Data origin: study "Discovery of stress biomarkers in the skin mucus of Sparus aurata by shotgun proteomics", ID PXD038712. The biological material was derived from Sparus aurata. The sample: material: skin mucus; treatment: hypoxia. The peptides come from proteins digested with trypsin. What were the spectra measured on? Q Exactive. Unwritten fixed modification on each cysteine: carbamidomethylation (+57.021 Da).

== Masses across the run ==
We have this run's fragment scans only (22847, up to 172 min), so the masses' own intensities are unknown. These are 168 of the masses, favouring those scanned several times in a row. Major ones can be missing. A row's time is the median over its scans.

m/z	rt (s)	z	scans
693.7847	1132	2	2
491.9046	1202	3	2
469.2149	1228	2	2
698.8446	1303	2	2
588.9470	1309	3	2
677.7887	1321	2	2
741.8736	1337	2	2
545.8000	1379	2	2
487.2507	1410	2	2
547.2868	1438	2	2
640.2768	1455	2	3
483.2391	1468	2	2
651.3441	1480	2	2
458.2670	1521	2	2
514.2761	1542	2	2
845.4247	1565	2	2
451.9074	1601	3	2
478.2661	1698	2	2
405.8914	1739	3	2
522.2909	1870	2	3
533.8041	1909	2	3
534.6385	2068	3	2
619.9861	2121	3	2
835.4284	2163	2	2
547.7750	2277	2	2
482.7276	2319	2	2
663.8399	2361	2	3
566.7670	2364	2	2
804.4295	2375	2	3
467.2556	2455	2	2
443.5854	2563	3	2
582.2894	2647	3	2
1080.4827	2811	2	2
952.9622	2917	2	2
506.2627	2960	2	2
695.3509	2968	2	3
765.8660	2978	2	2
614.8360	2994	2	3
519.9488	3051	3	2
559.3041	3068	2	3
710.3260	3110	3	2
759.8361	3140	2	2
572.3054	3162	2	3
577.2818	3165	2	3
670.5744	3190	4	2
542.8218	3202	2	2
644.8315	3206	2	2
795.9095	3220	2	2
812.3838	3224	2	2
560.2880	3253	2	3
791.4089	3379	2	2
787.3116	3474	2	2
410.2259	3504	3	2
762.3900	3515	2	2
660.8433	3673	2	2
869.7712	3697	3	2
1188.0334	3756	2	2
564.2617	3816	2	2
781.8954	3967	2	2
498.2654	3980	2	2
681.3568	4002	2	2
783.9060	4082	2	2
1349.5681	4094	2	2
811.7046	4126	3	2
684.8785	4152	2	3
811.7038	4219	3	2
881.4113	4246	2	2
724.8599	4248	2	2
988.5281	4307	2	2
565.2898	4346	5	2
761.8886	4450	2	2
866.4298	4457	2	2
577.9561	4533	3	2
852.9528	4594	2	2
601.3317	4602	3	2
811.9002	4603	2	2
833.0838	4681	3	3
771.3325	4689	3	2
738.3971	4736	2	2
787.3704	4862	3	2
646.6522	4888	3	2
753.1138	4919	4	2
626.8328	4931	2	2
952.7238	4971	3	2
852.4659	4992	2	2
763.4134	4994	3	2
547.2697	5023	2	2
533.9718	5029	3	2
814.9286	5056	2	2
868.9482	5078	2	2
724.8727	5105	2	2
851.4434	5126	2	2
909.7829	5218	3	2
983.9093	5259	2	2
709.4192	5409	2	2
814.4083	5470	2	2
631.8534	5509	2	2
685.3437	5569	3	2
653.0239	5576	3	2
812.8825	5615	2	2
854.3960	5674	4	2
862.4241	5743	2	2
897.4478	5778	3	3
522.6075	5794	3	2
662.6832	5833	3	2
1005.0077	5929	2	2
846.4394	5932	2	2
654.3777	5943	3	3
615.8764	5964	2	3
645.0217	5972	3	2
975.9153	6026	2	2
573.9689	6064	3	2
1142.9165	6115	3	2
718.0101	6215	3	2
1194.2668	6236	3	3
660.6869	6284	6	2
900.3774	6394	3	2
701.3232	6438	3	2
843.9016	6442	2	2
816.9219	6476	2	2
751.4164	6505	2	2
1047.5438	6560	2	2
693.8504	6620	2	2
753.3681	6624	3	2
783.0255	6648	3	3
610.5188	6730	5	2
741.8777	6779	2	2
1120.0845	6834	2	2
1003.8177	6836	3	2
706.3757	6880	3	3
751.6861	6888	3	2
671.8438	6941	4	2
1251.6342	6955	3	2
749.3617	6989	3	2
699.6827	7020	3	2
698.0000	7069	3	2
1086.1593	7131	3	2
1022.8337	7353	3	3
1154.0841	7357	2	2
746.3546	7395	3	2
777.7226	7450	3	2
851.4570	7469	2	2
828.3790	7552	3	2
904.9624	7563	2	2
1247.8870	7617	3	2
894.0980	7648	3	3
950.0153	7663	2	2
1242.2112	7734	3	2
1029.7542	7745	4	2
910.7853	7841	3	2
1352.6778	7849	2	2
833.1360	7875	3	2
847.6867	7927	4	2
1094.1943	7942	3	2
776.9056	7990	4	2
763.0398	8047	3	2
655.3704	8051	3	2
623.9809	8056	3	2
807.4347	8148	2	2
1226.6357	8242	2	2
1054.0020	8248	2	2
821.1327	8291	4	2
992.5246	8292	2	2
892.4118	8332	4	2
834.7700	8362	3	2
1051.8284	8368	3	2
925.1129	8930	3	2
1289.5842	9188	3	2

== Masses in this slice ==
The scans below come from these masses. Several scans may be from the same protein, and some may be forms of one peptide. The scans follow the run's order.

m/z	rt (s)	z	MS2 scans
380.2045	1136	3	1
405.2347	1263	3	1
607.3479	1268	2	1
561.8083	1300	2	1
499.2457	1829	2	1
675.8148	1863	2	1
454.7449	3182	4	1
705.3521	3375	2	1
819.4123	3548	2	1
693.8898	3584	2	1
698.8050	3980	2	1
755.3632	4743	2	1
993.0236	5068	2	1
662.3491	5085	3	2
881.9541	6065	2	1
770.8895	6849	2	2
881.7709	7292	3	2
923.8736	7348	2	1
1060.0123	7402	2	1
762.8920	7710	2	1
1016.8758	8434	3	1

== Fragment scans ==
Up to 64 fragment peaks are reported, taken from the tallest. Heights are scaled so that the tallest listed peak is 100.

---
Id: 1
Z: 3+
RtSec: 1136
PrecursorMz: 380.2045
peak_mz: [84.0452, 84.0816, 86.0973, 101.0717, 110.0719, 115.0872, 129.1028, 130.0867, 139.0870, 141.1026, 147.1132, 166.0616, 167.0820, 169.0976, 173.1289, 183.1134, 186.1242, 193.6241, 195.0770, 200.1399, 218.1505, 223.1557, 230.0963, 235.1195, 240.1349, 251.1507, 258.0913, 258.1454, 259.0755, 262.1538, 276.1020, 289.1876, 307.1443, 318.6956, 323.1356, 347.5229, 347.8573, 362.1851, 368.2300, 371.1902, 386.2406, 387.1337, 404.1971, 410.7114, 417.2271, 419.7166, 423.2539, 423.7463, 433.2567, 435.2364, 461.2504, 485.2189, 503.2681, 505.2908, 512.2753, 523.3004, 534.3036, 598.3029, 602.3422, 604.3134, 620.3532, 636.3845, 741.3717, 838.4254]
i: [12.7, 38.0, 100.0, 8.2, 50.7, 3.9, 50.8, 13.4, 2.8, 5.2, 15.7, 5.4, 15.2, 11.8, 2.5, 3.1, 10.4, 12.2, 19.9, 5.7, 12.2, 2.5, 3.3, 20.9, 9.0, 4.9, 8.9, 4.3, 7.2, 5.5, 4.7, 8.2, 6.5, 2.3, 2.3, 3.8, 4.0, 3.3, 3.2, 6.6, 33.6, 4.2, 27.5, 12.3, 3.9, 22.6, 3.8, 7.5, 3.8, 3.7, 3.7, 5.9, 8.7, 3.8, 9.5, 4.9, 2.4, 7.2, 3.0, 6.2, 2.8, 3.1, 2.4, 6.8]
Labelled peaks:
- 84.0452: Q-NH3 immonium
- 84.0816: K-NH3 immonium
- 86.0973: L/I immonium
- 101.0717: a1
- 110.0719: H immonium
- 129.1028: y1-H2O
- 130.0867: y1-NH3
- 141.1026: internal-PA-CO
- 147.1132: y1
- 169.0976: internal-PA
- 193.6241: y4^2
- 200.1399: y2-H2O
- 218.1505: y2
- 223.1557: internal-LH-CO
- 235.1195: internal-HP
- 240.1349: internal-PAA
- 251.1507: internal-LH
- 258.0913: b2-H2O
- 259.0755: b2-NH3
- 262.1538: y5^2
- 276.1020: b2
- 289.1876: y3
- 318.6956: y6^2
- 368.2300: y7^2
- 386.2406: y4
- 387.1337: b3-NH3
- 423.7463: y8-NH3^2
- 485.2189: b4-H2O
- 523.3004: y5
- 598.3029: b5-H2O
- 636.3845: y6
Proposed peptide: QM(ox)QVLHPAAK, 0.99
Source protein: T-complex protein 1 subunit delta (CCT4, A0A671TEU4)

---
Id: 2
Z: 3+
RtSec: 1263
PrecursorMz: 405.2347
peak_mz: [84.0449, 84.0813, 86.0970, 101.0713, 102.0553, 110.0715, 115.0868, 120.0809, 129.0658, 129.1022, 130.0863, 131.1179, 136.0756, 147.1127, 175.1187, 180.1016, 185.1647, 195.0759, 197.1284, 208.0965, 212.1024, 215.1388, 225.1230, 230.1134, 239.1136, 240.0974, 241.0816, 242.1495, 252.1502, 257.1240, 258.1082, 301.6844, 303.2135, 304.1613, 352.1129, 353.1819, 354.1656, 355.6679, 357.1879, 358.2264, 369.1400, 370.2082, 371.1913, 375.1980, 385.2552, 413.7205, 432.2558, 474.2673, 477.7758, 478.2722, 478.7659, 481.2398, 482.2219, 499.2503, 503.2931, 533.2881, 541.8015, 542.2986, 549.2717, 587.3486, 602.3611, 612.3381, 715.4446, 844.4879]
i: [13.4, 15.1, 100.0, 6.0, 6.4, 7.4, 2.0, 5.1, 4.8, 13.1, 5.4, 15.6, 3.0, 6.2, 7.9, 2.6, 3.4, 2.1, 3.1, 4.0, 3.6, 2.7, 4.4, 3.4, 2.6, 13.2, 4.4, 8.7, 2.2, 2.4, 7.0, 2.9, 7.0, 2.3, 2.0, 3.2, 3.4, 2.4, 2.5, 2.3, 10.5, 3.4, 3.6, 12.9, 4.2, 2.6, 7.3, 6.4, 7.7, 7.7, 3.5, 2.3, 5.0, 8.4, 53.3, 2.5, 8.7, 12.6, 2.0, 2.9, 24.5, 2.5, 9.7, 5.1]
Labelled peaks:
- 84.0449: E-H2O immonium
- 84.0813: K-NH3 immonium
- 86.0970: L/I immonium
- 101.0713: Q immonium
- 102.0553: E immonium
- 129.1022: y1-H2O
- 130.0863: y1-NH3
- 147.1127: y1
- 225.1230: b2-NH3
- 230.1134: internal-QE-CO
- 240.0974: internal-QE-H2O
- 242.1495: b2
- 252.1502: y4^2
- 257.1240: internal-QQ
- 258.1082: internal-QE
- 301.6844: y5^2
- 303.2135: y2
- 353.1819: b3-NH3
- 357.1879: internal-AER
- 358.2264: y6^2
- 370.2082: b3
- 371.1913: internal-QEL
- 432.2558: y3
- 477.7758: y8-H2O^2
- 481.2398: b4-H2O
- 482.2219: b4-NH3
- 499.2503: b4
- 503.2931: y4
- 541.8015: y9-H2O^2
- 602.3611: y5
- 612.3381: b5
- 715.4446: y6
- 844.4879: y7
Proposed peptide: LQQELVAERK, 0.98
Source protein: Tropomyosin 1 (TPM1, A0A671XSG1)

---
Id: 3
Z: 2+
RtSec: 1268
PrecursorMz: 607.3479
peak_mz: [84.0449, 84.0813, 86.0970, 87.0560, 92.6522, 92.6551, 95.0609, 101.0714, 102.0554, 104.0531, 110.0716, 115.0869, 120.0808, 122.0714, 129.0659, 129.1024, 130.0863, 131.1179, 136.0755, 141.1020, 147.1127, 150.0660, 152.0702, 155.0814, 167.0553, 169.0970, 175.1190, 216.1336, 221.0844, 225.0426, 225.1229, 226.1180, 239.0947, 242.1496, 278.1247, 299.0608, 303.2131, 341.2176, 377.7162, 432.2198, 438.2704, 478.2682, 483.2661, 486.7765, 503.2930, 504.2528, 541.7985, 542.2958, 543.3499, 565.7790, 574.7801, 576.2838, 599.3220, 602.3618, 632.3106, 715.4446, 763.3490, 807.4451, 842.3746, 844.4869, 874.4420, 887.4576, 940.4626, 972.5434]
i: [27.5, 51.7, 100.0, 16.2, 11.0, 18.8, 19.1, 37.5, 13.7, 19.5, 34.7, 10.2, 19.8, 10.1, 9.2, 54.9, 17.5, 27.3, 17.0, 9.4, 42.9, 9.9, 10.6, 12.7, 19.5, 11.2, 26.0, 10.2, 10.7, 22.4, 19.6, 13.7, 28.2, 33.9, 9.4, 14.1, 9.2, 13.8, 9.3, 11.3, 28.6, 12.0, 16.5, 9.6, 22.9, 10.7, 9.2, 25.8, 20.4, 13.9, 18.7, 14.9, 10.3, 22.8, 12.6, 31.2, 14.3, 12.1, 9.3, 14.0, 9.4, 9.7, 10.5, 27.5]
Same neutral mass as scan 2, at another charge and at about the same time. Shared peaks include that scan's b2, y1, y2, y4, y5, y6 and y7.
Labelled peaks:
- 84.0449: E-H2O immonium
- 84.0813: K-NH3 immonium
- 86.0970: L/I immonium
- 101.0714: Q immonium
- 102.0554: E immonium
- 129.1024: y1-H2O
- 130.0863: y1-NH3
- 147.1127: y1
- 225.1229: b2-NH3
- 242.1496: b2
- 303.2131: y2
- 478.2682: y8-NH3^2
- 486.7765: y8^2
- 503.2930: y4
- 541.7985: y9-H2O^2
- 542.2958: y9-NH3^2
- 602.3618: y5
- 715.4446: y6
- 844.4869: y7
- 972.5434: y8
Proposed peptide: LQQELVAERK, 0.99
Source protein: Tropomyosin 1 (TPM1, A0A671XSG1)

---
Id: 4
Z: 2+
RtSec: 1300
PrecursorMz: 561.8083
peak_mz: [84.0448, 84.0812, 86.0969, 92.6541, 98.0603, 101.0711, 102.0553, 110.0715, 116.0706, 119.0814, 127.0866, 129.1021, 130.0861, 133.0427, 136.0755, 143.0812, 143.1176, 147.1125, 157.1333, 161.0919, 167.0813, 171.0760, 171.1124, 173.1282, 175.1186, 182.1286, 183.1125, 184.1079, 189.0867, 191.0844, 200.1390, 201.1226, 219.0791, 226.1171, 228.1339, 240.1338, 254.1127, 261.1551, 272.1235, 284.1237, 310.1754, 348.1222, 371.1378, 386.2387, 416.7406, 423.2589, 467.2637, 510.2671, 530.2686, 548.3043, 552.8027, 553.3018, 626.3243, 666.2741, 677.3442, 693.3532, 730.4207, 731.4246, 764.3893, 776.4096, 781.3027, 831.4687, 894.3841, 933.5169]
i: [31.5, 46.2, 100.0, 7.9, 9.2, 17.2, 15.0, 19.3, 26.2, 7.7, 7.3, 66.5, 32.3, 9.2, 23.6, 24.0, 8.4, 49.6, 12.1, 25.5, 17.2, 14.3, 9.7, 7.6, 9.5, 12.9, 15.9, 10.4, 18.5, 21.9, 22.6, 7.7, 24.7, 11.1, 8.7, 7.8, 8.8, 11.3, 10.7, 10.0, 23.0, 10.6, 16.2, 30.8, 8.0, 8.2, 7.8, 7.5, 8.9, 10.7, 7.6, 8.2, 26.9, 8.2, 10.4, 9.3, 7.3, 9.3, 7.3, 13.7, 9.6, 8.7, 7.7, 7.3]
Labelled peaks:
- 84.0448: Q-NH3 immonium
- 84.0812: K-NH3 immonium
- 86.0969: L/I immonium
- 101.0711: a1
- 110.0715: H immonium
- 129.1021: y1-H2O
- 130.0861: y1-NH3
- 147.1125: y1
- 200.1390: y2-H2O
- 201.1226: y2-NH3
- 240.1338: internal-PAA
- 371.1378: b3-NH3
- 386.2387: y4
- 552.8027: p-H2O^2
- 553.3018: p-NH3^2
Proposed peptide: QMQVLHPAAK, 0.60 / none of these, 0.40
Source protein: T-complex protein 1 subunit delta (CCT4, A0A671TEU4), if the peptide is right
Probable co-eluting peptide: M(ox)AEVESSINK (2+), giving b2 219.0791, y2 261.1551, b3 348.1222, y5 548.3043, y6 677.3442, y7 776.4096

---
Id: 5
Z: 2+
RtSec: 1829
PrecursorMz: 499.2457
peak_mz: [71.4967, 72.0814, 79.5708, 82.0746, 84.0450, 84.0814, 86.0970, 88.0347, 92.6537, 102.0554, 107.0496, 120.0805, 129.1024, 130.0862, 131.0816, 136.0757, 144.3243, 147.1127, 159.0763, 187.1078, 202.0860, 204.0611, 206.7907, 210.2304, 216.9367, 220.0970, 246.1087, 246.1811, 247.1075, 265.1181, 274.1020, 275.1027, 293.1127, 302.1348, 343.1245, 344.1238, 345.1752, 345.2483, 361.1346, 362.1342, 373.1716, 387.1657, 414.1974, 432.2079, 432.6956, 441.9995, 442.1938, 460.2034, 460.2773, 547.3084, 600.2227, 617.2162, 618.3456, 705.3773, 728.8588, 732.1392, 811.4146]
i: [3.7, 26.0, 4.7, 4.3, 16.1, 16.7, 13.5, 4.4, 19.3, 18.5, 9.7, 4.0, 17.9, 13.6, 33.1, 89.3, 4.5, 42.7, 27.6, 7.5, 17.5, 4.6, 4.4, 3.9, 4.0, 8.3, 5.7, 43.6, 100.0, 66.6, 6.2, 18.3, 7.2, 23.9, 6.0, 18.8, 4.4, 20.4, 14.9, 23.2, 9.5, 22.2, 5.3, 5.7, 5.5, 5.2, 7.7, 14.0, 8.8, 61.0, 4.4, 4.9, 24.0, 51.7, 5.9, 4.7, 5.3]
Labelled peaks:
- 72.0814: V immonium
- 84.0450: E-H2O immonium
- 84.0814: K-NH3 immonium
- 102.0554: a1
- 129.1024: y1-H2O
- 130.0862: y1-NH3
- 131.0816: internal-SA-CO
- 136.0757: Y immonium
- 147.1127: y1
- 159.0763: internal-SA
- 246.1087: internal-SAS
- 246.1811: y2
- 265.1181: a2
- 274.1020: internal-ASD
- 275.1027: b2-H2O
- 293.1127: b2
- 302.1348: internal-SDV
- 345.2483: y3
- 361.1346: internal-SASD
- 362.1342: b3-H2O
- 373.1716: internal-ASDV
- 460.2773: y4
- 547.3084: y5
- 618.3456: y6
- 705.3773: y7
Proposed peptide: EYSASDVVK, 0.99
Source protein: WD repeat domain 1 (WDR1, A0A671UFW9)

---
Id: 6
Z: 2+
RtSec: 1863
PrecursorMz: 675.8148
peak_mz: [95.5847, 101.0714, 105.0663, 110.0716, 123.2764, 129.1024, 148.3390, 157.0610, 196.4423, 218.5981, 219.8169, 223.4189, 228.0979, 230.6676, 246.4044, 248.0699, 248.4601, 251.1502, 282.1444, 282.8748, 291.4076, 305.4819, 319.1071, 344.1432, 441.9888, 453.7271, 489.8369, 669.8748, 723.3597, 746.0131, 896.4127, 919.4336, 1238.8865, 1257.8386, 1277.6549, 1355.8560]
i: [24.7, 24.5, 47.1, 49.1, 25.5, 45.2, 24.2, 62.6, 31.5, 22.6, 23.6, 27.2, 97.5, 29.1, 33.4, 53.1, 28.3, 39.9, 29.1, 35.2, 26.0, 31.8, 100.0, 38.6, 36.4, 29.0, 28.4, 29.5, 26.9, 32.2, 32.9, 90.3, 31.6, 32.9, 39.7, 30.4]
Labelled peaks:
- 101.0714: Q immonium
- 129.1024: y1-H2O
- 248.0699: b2
- 319.1071: b3
- 919.4336: y8
Proposed peptide: SCALAEDTQEVK, 0.90
Source protein: Cell division cycle and apoptosis regulator protein 1 (CCAR1, A0A671YMD9)

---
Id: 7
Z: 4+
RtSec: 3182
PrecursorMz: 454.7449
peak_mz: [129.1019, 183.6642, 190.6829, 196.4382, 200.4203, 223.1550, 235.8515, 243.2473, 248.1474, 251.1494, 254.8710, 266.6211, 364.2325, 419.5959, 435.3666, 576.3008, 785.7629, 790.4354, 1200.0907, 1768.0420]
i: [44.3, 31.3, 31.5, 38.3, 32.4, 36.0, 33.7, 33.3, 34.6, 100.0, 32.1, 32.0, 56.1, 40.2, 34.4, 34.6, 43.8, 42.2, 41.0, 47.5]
Labelled peaks:
- 129.1019: y1-H2O
- 223.1550: a2
- 251.1494: b2
- 364.2325: b3
- 576.3008: y5
- 790.4354: y7
Proposed peptide: IHLYSIQGNTLKDEGK, 0.90
Source protein: WD repeat domain 1 (WDR1, A0A671UFW9)

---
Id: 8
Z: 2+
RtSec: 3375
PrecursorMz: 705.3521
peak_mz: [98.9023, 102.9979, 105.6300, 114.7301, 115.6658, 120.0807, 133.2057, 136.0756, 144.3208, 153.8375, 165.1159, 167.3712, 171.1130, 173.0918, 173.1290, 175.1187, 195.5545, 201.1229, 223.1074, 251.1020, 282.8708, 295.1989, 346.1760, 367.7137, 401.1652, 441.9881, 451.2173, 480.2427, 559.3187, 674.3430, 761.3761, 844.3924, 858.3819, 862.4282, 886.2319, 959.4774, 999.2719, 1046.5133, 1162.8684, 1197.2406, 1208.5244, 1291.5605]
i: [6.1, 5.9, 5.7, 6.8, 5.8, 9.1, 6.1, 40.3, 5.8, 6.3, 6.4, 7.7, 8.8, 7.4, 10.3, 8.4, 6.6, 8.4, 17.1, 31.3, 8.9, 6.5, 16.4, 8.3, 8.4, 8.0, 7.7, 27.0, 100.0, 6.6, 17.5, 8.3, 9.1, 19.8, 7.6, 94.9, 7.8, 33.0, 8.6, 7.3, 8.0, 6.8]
Labelled peaks:
- 136.0756: Y immonium
- 173.1290: internal-SI-CO
- 175.1187: y1
- 201.1229: internal-SI
- 223.1074: a2
- 251.1020: b2
- 346.1760: b3-H2O
- 401.1652: internal-PTSD
- 451.2173: b4
- 480.2427: y9^2
- 559.3187: y5
- 674.3430: y6
- 761.3761: y7
- 862.4282: y8
- 959.4774: y9
- 1046.5133: y10
Proposed peptide: YSISPTSDPSSLR, 0.99
Source protein: Uncharacterized LOC115595801 (LOC115595801, A0A671WA99)

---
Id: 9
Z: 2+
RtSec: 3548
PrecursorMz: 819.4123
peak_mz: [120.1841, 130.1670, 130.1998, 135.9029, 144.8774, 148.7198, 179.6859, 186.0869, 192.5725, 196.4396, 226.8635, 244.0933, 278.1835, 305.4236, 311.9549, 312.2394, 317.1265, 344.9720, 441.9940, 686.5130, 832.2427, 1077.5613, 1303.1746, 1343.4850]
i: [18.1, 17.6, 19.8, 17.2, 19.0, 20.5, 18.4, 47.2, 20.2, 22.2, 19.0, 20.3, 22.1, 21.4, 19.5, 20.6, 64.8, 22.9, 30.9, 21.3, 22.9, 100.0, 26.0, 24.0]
Labelled peaks:
- 186.0869: b2
- 317.1265: b3
- 1077.5613: y10
Proposed peptide: GQMLMPNIGYGSNKK, 0.60 / none of these, 0.40
Source protein: 60S ribosomal protein L32 (rpl32, A0A671Y5Y9), if the peptide is right

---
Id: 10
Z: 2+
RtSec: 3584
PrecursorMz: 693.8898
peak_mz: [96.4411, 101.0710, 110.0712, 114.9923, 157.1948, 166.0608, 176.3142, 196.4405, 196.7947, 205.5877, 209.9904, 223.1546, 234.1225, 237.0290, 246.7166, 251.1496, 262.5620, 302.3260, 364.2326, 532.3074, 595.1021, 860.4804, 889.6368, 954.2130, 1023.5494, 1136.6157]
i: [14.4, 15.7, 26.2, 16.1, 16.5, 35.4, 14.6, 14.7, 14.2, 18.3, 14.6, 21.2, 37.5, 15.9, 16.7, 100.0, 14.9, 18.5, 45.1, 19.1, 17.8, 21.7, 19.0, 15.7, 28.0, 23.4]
Labelled peaks:
- 101.0710: Q immonium
- 110.0712: H immonium
- 223.1546: a2
- 251.1496: b2
- 364.2326: b3
- 532.3074: y5
- 860.4804: y8
- 1023.5494: y9
Proposed peptide: IHLYSIQGNTLK, 0.90
Source protein: WD repeat domain 1 (WDR1, A0A671UFW9)

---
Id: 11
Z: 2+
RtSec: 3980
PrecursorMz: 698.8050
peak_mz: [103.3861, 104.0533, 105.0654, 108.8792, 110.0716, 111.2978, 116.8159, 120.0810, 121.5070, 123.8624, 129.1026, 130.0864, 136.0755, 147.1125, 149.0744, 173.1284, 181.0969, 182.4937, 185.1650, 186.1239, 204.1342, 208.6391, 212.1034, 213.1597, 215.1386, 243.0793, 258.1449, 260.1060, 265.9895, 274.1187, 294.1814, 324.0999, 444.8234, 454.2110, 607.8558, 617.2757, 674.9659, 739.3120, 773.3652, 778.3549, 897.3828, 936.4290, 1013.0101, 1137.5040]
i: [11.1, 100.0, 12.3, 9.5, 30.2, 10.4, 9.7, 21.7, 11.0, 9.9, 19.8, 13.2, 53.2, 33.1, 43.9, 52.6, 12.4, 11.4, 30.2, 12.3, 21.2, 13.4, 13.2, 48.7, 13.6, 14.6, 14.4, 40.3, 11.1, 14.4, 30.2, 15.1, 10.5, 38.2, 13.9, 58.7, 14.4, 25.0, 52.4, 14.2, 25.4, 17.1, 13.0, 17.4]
Labelled peaks:
- 104.0533: M immonium
- 120.0810: F immonium
- 129.1026: y1-H2O
- 130.0864: y1-NH3
- 136.0755: Y immonium
- 147.1125: y1
- 243.0793: b2-NH3
- 260.1060: b2
- 294.1814: y2
- 324.0999: internal-YC
- 454.2110: y3
- 617.2757: y4
- 773.3652: y6
- 936.4290: y7
- 1137.5040: y9
Proposed peptide: MQNSYGVYCFK, 0.99
Source protein: Hyaluronan and proteoglycan link protein 1a (hapln1, A0A671YB31)

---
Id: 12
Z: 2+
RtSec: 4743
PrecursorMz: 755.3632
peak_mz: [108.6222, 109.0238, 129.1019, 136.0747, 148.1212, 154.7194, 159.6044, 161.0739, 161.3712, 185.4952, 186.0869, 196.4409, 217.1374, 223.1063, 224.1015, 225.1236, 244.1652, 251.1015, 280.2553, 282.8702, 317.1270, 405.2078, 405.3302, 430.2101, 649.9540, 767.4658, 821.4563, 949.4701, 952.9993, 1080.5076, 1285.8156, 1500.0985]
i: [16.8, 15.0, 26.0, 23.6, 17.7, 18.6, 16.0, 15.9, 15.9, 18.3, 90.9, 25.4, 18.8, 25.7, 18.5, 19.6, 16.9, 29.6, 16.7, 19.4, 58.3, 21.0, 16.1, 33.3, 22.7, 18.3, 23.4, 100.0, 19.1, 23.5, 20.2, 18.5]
Labelled peaks:
- 129.1019: y1-H2O
- 136.0747: Y immonium
- 186.0869: b2
- 317.1270: b3
- 405.2078: y4
- 430.2101: b4
- 949.4701: y9
- 1080.5076: y10
Proposed peptide: GQMLMPNIGYGSNK, 0.90
Source protein: 60S ribosomal protein L32 (rpl32, A0A671Y5Y9)

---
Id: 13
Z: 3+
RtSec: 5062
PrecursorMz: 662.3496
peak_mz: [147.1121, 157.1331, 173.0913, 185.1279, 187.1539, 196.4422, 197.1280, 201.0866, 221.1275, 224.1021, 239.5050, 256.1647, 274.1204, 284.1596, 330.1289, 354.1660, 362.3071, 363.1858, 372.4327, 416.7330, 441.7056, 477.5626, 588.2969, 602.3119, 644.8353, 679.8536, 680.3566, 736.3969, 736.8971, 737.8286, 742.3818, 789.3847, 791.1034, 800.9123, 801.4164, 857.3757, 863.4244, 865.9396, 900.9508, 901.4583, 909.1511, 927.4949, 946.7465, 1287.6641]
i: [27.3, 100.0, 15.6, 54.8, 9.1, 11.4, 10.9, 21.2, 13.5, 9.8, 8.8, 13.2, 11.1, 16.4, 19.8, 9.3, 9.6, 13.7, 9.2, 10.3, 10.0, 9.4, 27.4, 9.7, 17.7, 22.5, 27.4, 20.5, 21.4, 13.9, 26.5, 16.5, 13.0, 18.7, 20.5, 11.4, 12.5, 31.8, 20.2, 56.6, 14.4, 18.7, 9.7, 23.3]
Labelled peaks:
- 147.1121: y1
- 157.1331: a2
- 173.0913: y3-H2O^2
- 185.1279: b2
- 201.0866: internal-AE
- 256.1647: b3
- 330.1289: internal-AEE
- 363.1858: y3
- 588.2969: y6
- 679.8536: y13^2
- 680.3566: b7-H2O
- 736.3969: y14^2
- 736.8971: y14^2+i
- 800.9123: y15^2
- 801.4164: y15^2+i
- 900.9508: y17^2
- 1287.6641: y12
Proposed peptide: ALAEELAPERGFLPAGSEK, 0.99
Source protein: Betaine-homocysteine methyltransferase (LOC115592654, A0A671VFF0)

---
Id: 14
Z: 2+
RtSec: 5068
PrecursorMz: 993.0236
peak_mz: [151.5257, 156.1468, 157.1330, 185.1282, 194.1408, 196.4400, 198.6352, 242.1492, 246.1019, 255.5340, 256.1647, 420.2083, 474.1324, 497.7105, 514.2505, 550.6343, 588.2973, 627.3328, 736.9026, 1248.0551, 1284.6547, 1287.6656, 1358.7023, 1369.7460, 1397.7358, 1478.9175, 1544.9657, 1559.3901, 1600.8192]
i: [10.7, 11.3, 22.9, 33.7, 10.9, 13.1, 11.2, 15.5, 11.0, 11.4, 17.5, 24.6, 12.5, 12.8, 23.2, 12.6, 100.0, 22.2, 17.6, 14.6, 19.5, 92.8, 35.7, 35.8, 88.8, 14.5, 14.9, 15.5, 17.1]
The same neutral mass as scan 13, at another charge and at about the same time. Shared peaks include that scan's b2, b3, y6 and y12.
Labelled peaks:
- 157.1330: a2
- 185.1282: b2
- 256.1647: b3
- 420.2083: y4
- 514.2505: b5
- 588.2973: y6
- 627.3328: b6
- 1284.6547: b12
- 1287.6656: y12
- 1358.7023: y13
- 1369.7460: a13
- 1397.7358: b13
- 1600.8192: y15
Proposed peptide: ALAEELAPERGFLPAGSEK, 0.99
Source protein: Betaine-homocysteine methyltransferase (LOC115592654, A0A671VFF0)

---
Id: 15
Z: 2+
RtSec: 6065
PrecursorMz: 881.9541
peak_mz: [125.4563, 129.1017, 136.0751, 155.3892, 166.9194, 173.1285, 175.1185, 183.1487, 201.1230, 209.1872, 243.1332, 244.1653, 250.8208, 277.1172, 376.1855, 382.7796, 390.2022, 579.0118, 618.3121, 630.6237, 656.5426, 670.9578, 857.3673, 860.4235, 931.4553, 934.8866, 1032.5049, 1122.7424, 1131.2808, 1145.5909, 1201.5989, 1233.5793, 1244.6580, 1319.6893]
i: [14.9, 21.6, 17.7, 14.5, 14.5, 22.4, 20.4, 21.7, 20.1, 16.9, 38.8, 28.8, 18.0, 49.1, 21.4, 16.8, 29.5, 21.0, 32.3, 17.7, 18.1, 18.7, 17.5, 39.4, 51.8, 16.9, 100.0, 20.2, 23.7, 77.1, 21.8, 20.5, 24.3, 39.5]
Labelled peaks:
- 175.1185: y1
- 243.1332: b2
- 277.1172: internal-FE
- 376.1855: internal-FEV
- 390.2022: b3
- 618.3121: b5
- 860.4235: y8
- 931.4553: y9
- 1032.5049: y10
- 1145.5909: y11
- 1244.6580: y12
Proposed peptide: ELFEVITAGNVQEASR, 0.98
Source protein: Ankyrin repeat and MYND domain-containing protein 2 (ANKMY2, A0A671USC8)

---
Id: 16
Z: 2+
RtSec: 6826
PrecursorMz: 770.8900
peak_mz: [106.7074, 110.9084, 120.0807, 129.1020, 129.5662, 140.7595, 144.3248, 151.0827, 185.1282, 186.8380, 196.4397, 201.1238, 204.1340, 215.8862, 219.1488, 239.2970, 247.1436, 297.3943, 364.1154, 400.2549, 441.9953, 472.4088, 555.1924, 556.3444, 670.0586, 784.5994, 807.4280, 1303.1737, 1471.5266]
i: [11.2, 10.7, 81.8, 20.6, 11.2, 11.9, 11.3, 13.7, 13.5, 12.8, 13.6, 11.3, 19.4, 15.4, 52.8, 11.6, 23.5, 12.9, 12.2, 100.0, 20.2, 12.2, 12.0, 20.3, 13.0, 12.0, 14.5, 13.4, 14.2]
Labelled peaks:
- 120.0807: F immonium
- 129.1020: y1-H2O
- 204.1340: y2
- 219.1488: a2
- 247.1436: b2
- 364.1154: internal-TM(ox)D
- 400.2549: y4
- 556.3444: y6
Proposed peptide: VFFDITM(ox)DGVPVGK, 0.90
Source protein: Peptidyl-prolyl cis-trans isomerase (LOC115592637, A0A671YJV0)

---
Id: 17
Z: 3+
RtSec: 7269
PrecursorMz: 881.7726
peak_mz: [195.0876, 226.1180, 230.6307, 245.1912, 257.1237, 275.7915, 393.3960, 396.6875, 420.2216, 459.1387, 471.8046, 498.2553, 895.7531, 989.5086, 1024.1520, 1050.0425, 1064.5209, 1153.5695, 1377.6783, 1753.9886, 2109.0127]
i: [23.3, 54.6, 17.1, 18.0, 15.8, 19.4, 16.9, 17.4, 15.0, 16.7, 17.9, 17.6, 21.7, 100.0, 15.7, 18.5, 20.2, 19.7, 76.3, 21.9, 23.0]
Labelled peaks:
- 195.0876: b2
- 226.1180: internal-PQ
- 420.2216: y4
- 989.5086: y9
- 1064.5209: b10
- 1377.6783: y12
Proposed peptide: GHNGWVTQIATTPQYPDMILSASR, 0.60 / none of these, 0.40
Source protein: Small ribosomal subunit protein RACK1 (RACK1, A0A671VDH3), if the peptide is right

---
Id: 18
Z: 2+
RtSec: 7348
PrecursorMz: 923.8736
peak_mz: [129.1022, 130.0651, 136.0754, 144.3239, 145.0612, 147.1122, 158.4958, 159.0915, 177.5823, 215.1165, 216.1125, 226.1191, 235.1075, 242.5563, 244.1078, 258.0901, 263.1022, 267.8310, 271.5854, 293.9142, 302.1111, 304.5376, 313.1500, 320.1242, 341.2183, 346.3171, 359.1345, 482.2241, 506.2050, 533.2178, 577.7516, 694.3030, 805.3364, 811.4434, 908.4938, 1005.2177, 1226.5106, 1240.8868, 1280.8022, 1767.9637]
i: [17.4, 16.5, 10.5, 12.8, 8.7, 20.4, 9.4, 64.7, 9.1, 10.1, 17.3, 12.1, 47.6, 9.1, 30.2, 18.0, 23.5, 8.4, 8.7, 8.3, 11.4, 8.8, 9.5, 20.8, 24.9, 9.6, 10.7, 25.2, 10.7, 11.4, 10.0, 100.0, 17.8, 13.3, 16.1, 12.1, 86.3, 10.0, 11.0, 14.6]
Labelled peaks:
- 129.1022: y1-H2O
- 136.0754: Y immonium
- 147.1122: y1
- 159.0915: W immonium
- 216.1125: internal-GW-CO
- 226.1191: internal-QP
- 235.1075: a2
- 244.1078: internal-GW
- 258.0901: internal-PC
- 263.1022: b2
- 302.1111: b3-H2O
- 320.1242: b3
- 359.1345: internal-GWD
- 482.2241: y4
- 506.2050: b4
- 533.2178: internal-PCFQ
- 694.3030: y6
- 805.3364: y7-NH3
- 1226.5106: y10
Proposed peptide: DFGWDPCFQPDGYDK, 0.99
Source protein: Inosine triphosphate pyrophosphatase (ITPA, A0A671UZR3)

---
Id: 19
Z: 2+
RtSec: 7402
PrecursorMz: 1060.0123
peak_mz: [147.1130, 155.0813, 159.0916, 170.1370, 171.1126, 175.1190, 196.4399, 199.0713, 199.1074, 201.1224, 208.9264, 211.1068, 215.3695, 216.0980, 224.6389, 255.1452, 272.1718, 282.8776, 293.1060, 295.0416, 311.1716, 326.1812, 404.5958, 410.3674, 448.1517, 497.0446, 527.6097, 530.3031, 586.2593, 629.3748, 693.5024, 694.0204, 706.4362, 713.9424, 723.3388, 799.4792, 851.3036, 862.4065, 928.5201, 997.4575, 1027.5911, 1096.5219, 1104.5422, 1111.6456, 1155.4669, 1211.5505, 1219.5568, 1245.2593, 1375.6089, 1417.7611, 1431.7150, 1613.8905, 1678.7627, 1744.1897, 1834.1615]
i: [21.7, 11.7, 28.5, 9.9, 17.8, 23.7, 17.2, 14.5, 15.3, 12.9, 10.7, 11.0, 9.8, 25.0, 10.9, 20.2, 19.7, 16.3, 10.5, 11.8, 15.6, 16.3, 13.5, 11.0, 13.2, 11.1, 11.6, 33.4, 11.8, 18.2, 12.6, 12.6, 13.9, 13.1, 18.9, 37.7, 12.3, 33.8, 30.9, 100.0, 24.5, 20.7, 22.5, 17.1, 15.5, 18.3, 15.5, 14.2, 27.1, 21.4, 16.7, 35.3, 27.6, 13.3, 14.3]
Labelled peaks:
- 171.1126: b2
- 175.1190: y1
- 311.1716: b4-H2O
- 530.3031: y4
- 629.3748: y5
- 799.4792: y7
- 928.5201: y8
- 1027.5911: y9
Proposed peptide: LGGTIDDCEMVEGLVLNQR, 0.90
Source protein: T-complex protein 1 subunit delta (CCT4, A0A671TEU4)

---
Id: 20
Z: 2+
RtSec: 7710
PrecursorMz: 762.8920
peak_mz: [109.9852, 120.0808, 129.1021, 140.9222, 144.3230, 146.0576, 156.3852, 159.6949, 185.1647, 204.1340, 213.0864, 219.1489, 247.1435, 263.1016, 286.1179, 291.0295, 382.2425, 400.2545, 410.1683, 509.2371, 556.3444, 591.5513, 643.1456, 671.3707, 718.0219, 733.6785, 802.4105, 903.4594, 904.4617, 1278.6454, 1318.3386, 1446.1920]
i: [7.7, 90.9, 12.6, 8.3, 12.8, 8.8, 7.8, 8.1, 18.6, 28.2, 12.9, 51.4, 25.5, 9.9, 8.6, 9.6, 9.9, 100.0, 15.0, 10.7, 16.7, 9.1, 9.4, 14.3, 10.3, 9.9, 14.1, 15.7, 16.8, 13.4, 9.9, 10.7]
Relative to scan 16, this peptide measures about 16.00 Da lighter. Recurring here: that scan's b2, y2, y4 and y6.
Labelled peaks:
- 120.0808: F immonium
- 129.1021: y1-H2O
- 204.1340: y2
- 219.1489: a2
- 247.1435: b2
- 263.1016: internal-FD
- 382.2425: y4-H2O
- 400.2545: y4
- 410.1683: internal-FFD
- 509.2371: b4
- 556.3444: y6
- 671.3707: y7
- 802.4105: y8
- 903.4594: y9
- 904.4617: y9+i
- 1278.6454: y12
Proposed peptide: VFFDITMDGVPVGK, 0.99
Source protein: Peptidyl-prolyl cis-trans isomerase (LOC115592637, A0A671YJV0)

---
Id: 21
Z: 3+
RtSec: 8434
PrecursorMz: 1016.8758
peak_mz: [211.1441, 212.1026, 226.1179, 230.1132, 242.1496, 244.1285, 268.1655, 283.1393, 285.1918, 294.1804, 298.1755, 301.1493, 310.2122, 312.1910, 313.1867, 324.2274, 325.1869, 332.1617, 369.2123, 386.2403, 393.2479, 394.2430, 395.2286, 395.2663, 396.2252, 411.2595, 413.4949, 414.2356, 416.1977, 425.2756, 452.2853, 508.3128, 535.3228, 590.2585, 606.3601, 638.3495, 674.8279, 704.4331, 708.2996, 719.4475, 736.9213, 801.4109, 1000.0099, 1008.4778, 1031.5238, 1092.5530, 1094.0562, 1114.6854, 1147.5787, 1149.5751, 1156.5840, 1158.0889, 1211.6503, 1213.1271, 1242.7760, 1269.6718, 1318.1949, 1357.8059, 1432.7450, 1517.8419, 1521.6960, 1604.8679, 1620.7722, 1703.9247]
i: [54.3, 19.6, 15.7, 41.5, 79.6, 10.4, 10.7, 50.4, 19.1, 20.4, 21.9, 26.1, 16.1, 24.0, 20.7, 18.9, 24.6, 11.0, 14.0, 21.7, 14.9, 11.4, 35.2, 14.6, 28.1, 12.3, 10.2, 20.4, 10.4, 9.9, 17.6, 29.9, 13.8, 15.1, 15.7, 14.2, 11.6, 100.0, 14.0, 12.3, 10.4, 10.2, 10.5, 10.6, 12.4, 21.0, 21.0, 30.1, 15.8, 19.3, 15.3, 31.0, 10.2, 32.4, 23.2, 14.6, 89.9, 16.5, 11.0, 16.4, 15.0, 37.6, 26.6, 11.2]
Labelled peaks:
- 211.1441: internal-PL
- 212.1026: internal-GAT-H2O
- 230.1132: internal-GAT
- 242.1496: b3
- 244.1285: internal-DK
- 285.1918: a4
- 294.1804: y2
- 298.1755: internal-VPT
- 310.2122: internal-LPV
- 312.1910: internal-TPL
- 313.1867: b4
- 324.2274: internal-PLI
- 386.2403: a5
- 395.2286: y3
- 396.2252: b5-H2O
- 411.2595: internal-VPTL
- 414.2356: b5
- 425.2756: internal-TPLI
- 452.2853: internal-PLIQ
- 508.3128: y4
- 606.3601: b7-H2O
- 638.3495: internal-PLIQGE
- 704.4331: y6
- 719.4475: b8-H2O
- 1092.5530: y19^2
- 1114.6854: y10
- 1147.5787: y20-H2O^2
- 1156.5840: y20^2
- 1213.1271: y21^2
- 1242.7760: y11
- 1269.6718: y22^2
- 1318.1949: y23^2
- 1357.8059: y12
- 1432.7450: y26^2
- 1517.8419: y13
- 1604.8679: y14
- 1703.9247: y15
Proposed peptide: AIGATPLIQGEYMVSCDKVPTLPVITFK, 0.99
Source protein: Cathepsin D (CTSDb, A0A024CHZ8)

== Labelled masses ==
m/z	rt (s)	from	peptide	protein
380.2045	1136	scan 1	QM(ox)QVLHPAAK	CCT4
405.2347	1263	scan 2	LQQELVAERK	TPM1
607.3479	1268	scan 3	LQQELVAERK	TPM1
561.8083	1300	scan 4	QMQVLHPAAK (uncertain)	CCT4, if the peptide is right
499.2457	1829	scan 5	EYSASDVVK	WDR1
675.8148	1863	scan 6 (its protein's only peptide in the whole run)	SCALAEDTQEVK	CCAR1 (rests on one peptide)
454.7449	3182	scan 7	IHLYSIQGNTLKDEGK	WDR1
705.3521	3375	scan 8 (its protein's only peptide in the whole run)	YSISPTSDPSSLR	Uncharacterized LOC115595801 (A0A671WA99) (rests on one peptide)
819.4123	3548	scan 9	GQMLMPNIGYGSNKK (uncertain)	rpl32, if the peptide is right
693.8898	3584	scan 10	IHLYSIQGNTLK	WDR1
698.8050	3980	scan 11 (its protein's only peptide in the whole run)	MQNSYGVYCFK	hapln1 (rests on one peptide)
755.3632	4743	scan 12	GQMLMPNIGYGSNK	rpl32
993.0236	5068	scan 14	ALAEELAPERGFLPAGSEK	Betaine-homocysteine methyltransferase (A0A671VFF0)
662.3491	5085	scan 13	ALAEELAPERGFLPAGSEK	Betaine-homocysteine methyltransferase (A0A671VFF0)
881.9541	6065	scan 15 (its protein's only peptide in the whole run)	ELFEVITAGNVQEASR	ANKMY2 (rests on one peptide)
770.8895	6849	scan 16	VFFDITM(ox)DGVPVGK	Peptidyl-prolyl cis-trans isomerase (A0A671YJV0)
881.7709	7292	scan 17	GHNGWVTQIATTPQYPDMILSASR (uncertain)	RACK1, if the peptide is right
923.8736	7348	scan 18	DFGWDPCFQPDGYDK	ITPA
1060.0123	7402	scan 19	LGGTIDDCEMVEGLVLNQR	CCT4
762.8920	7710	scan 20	VFFDITMDGVPVGK	Peptidyl-prolyl cis-trans isomerase (A0A671YJV0)
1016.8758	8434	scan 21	AIGATPLIQGEYMVSCDKVPTLPVITFK	CTSDb

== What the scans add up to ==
- Scans 1 and 19: 2 peptides of T-complex protein 1 subunit delta (CCT4, A0A671TEU4). These scans cover residues 82-91 and 216-234 of its 541 residues. Scan 4 may belong here too.
- Scans 5, 7 and 10: 3 peptides of WD repeat domain 1 (WDR1, A0A671UFW9). These scans cover residues 397-405 and 469-484 of its 602 residues.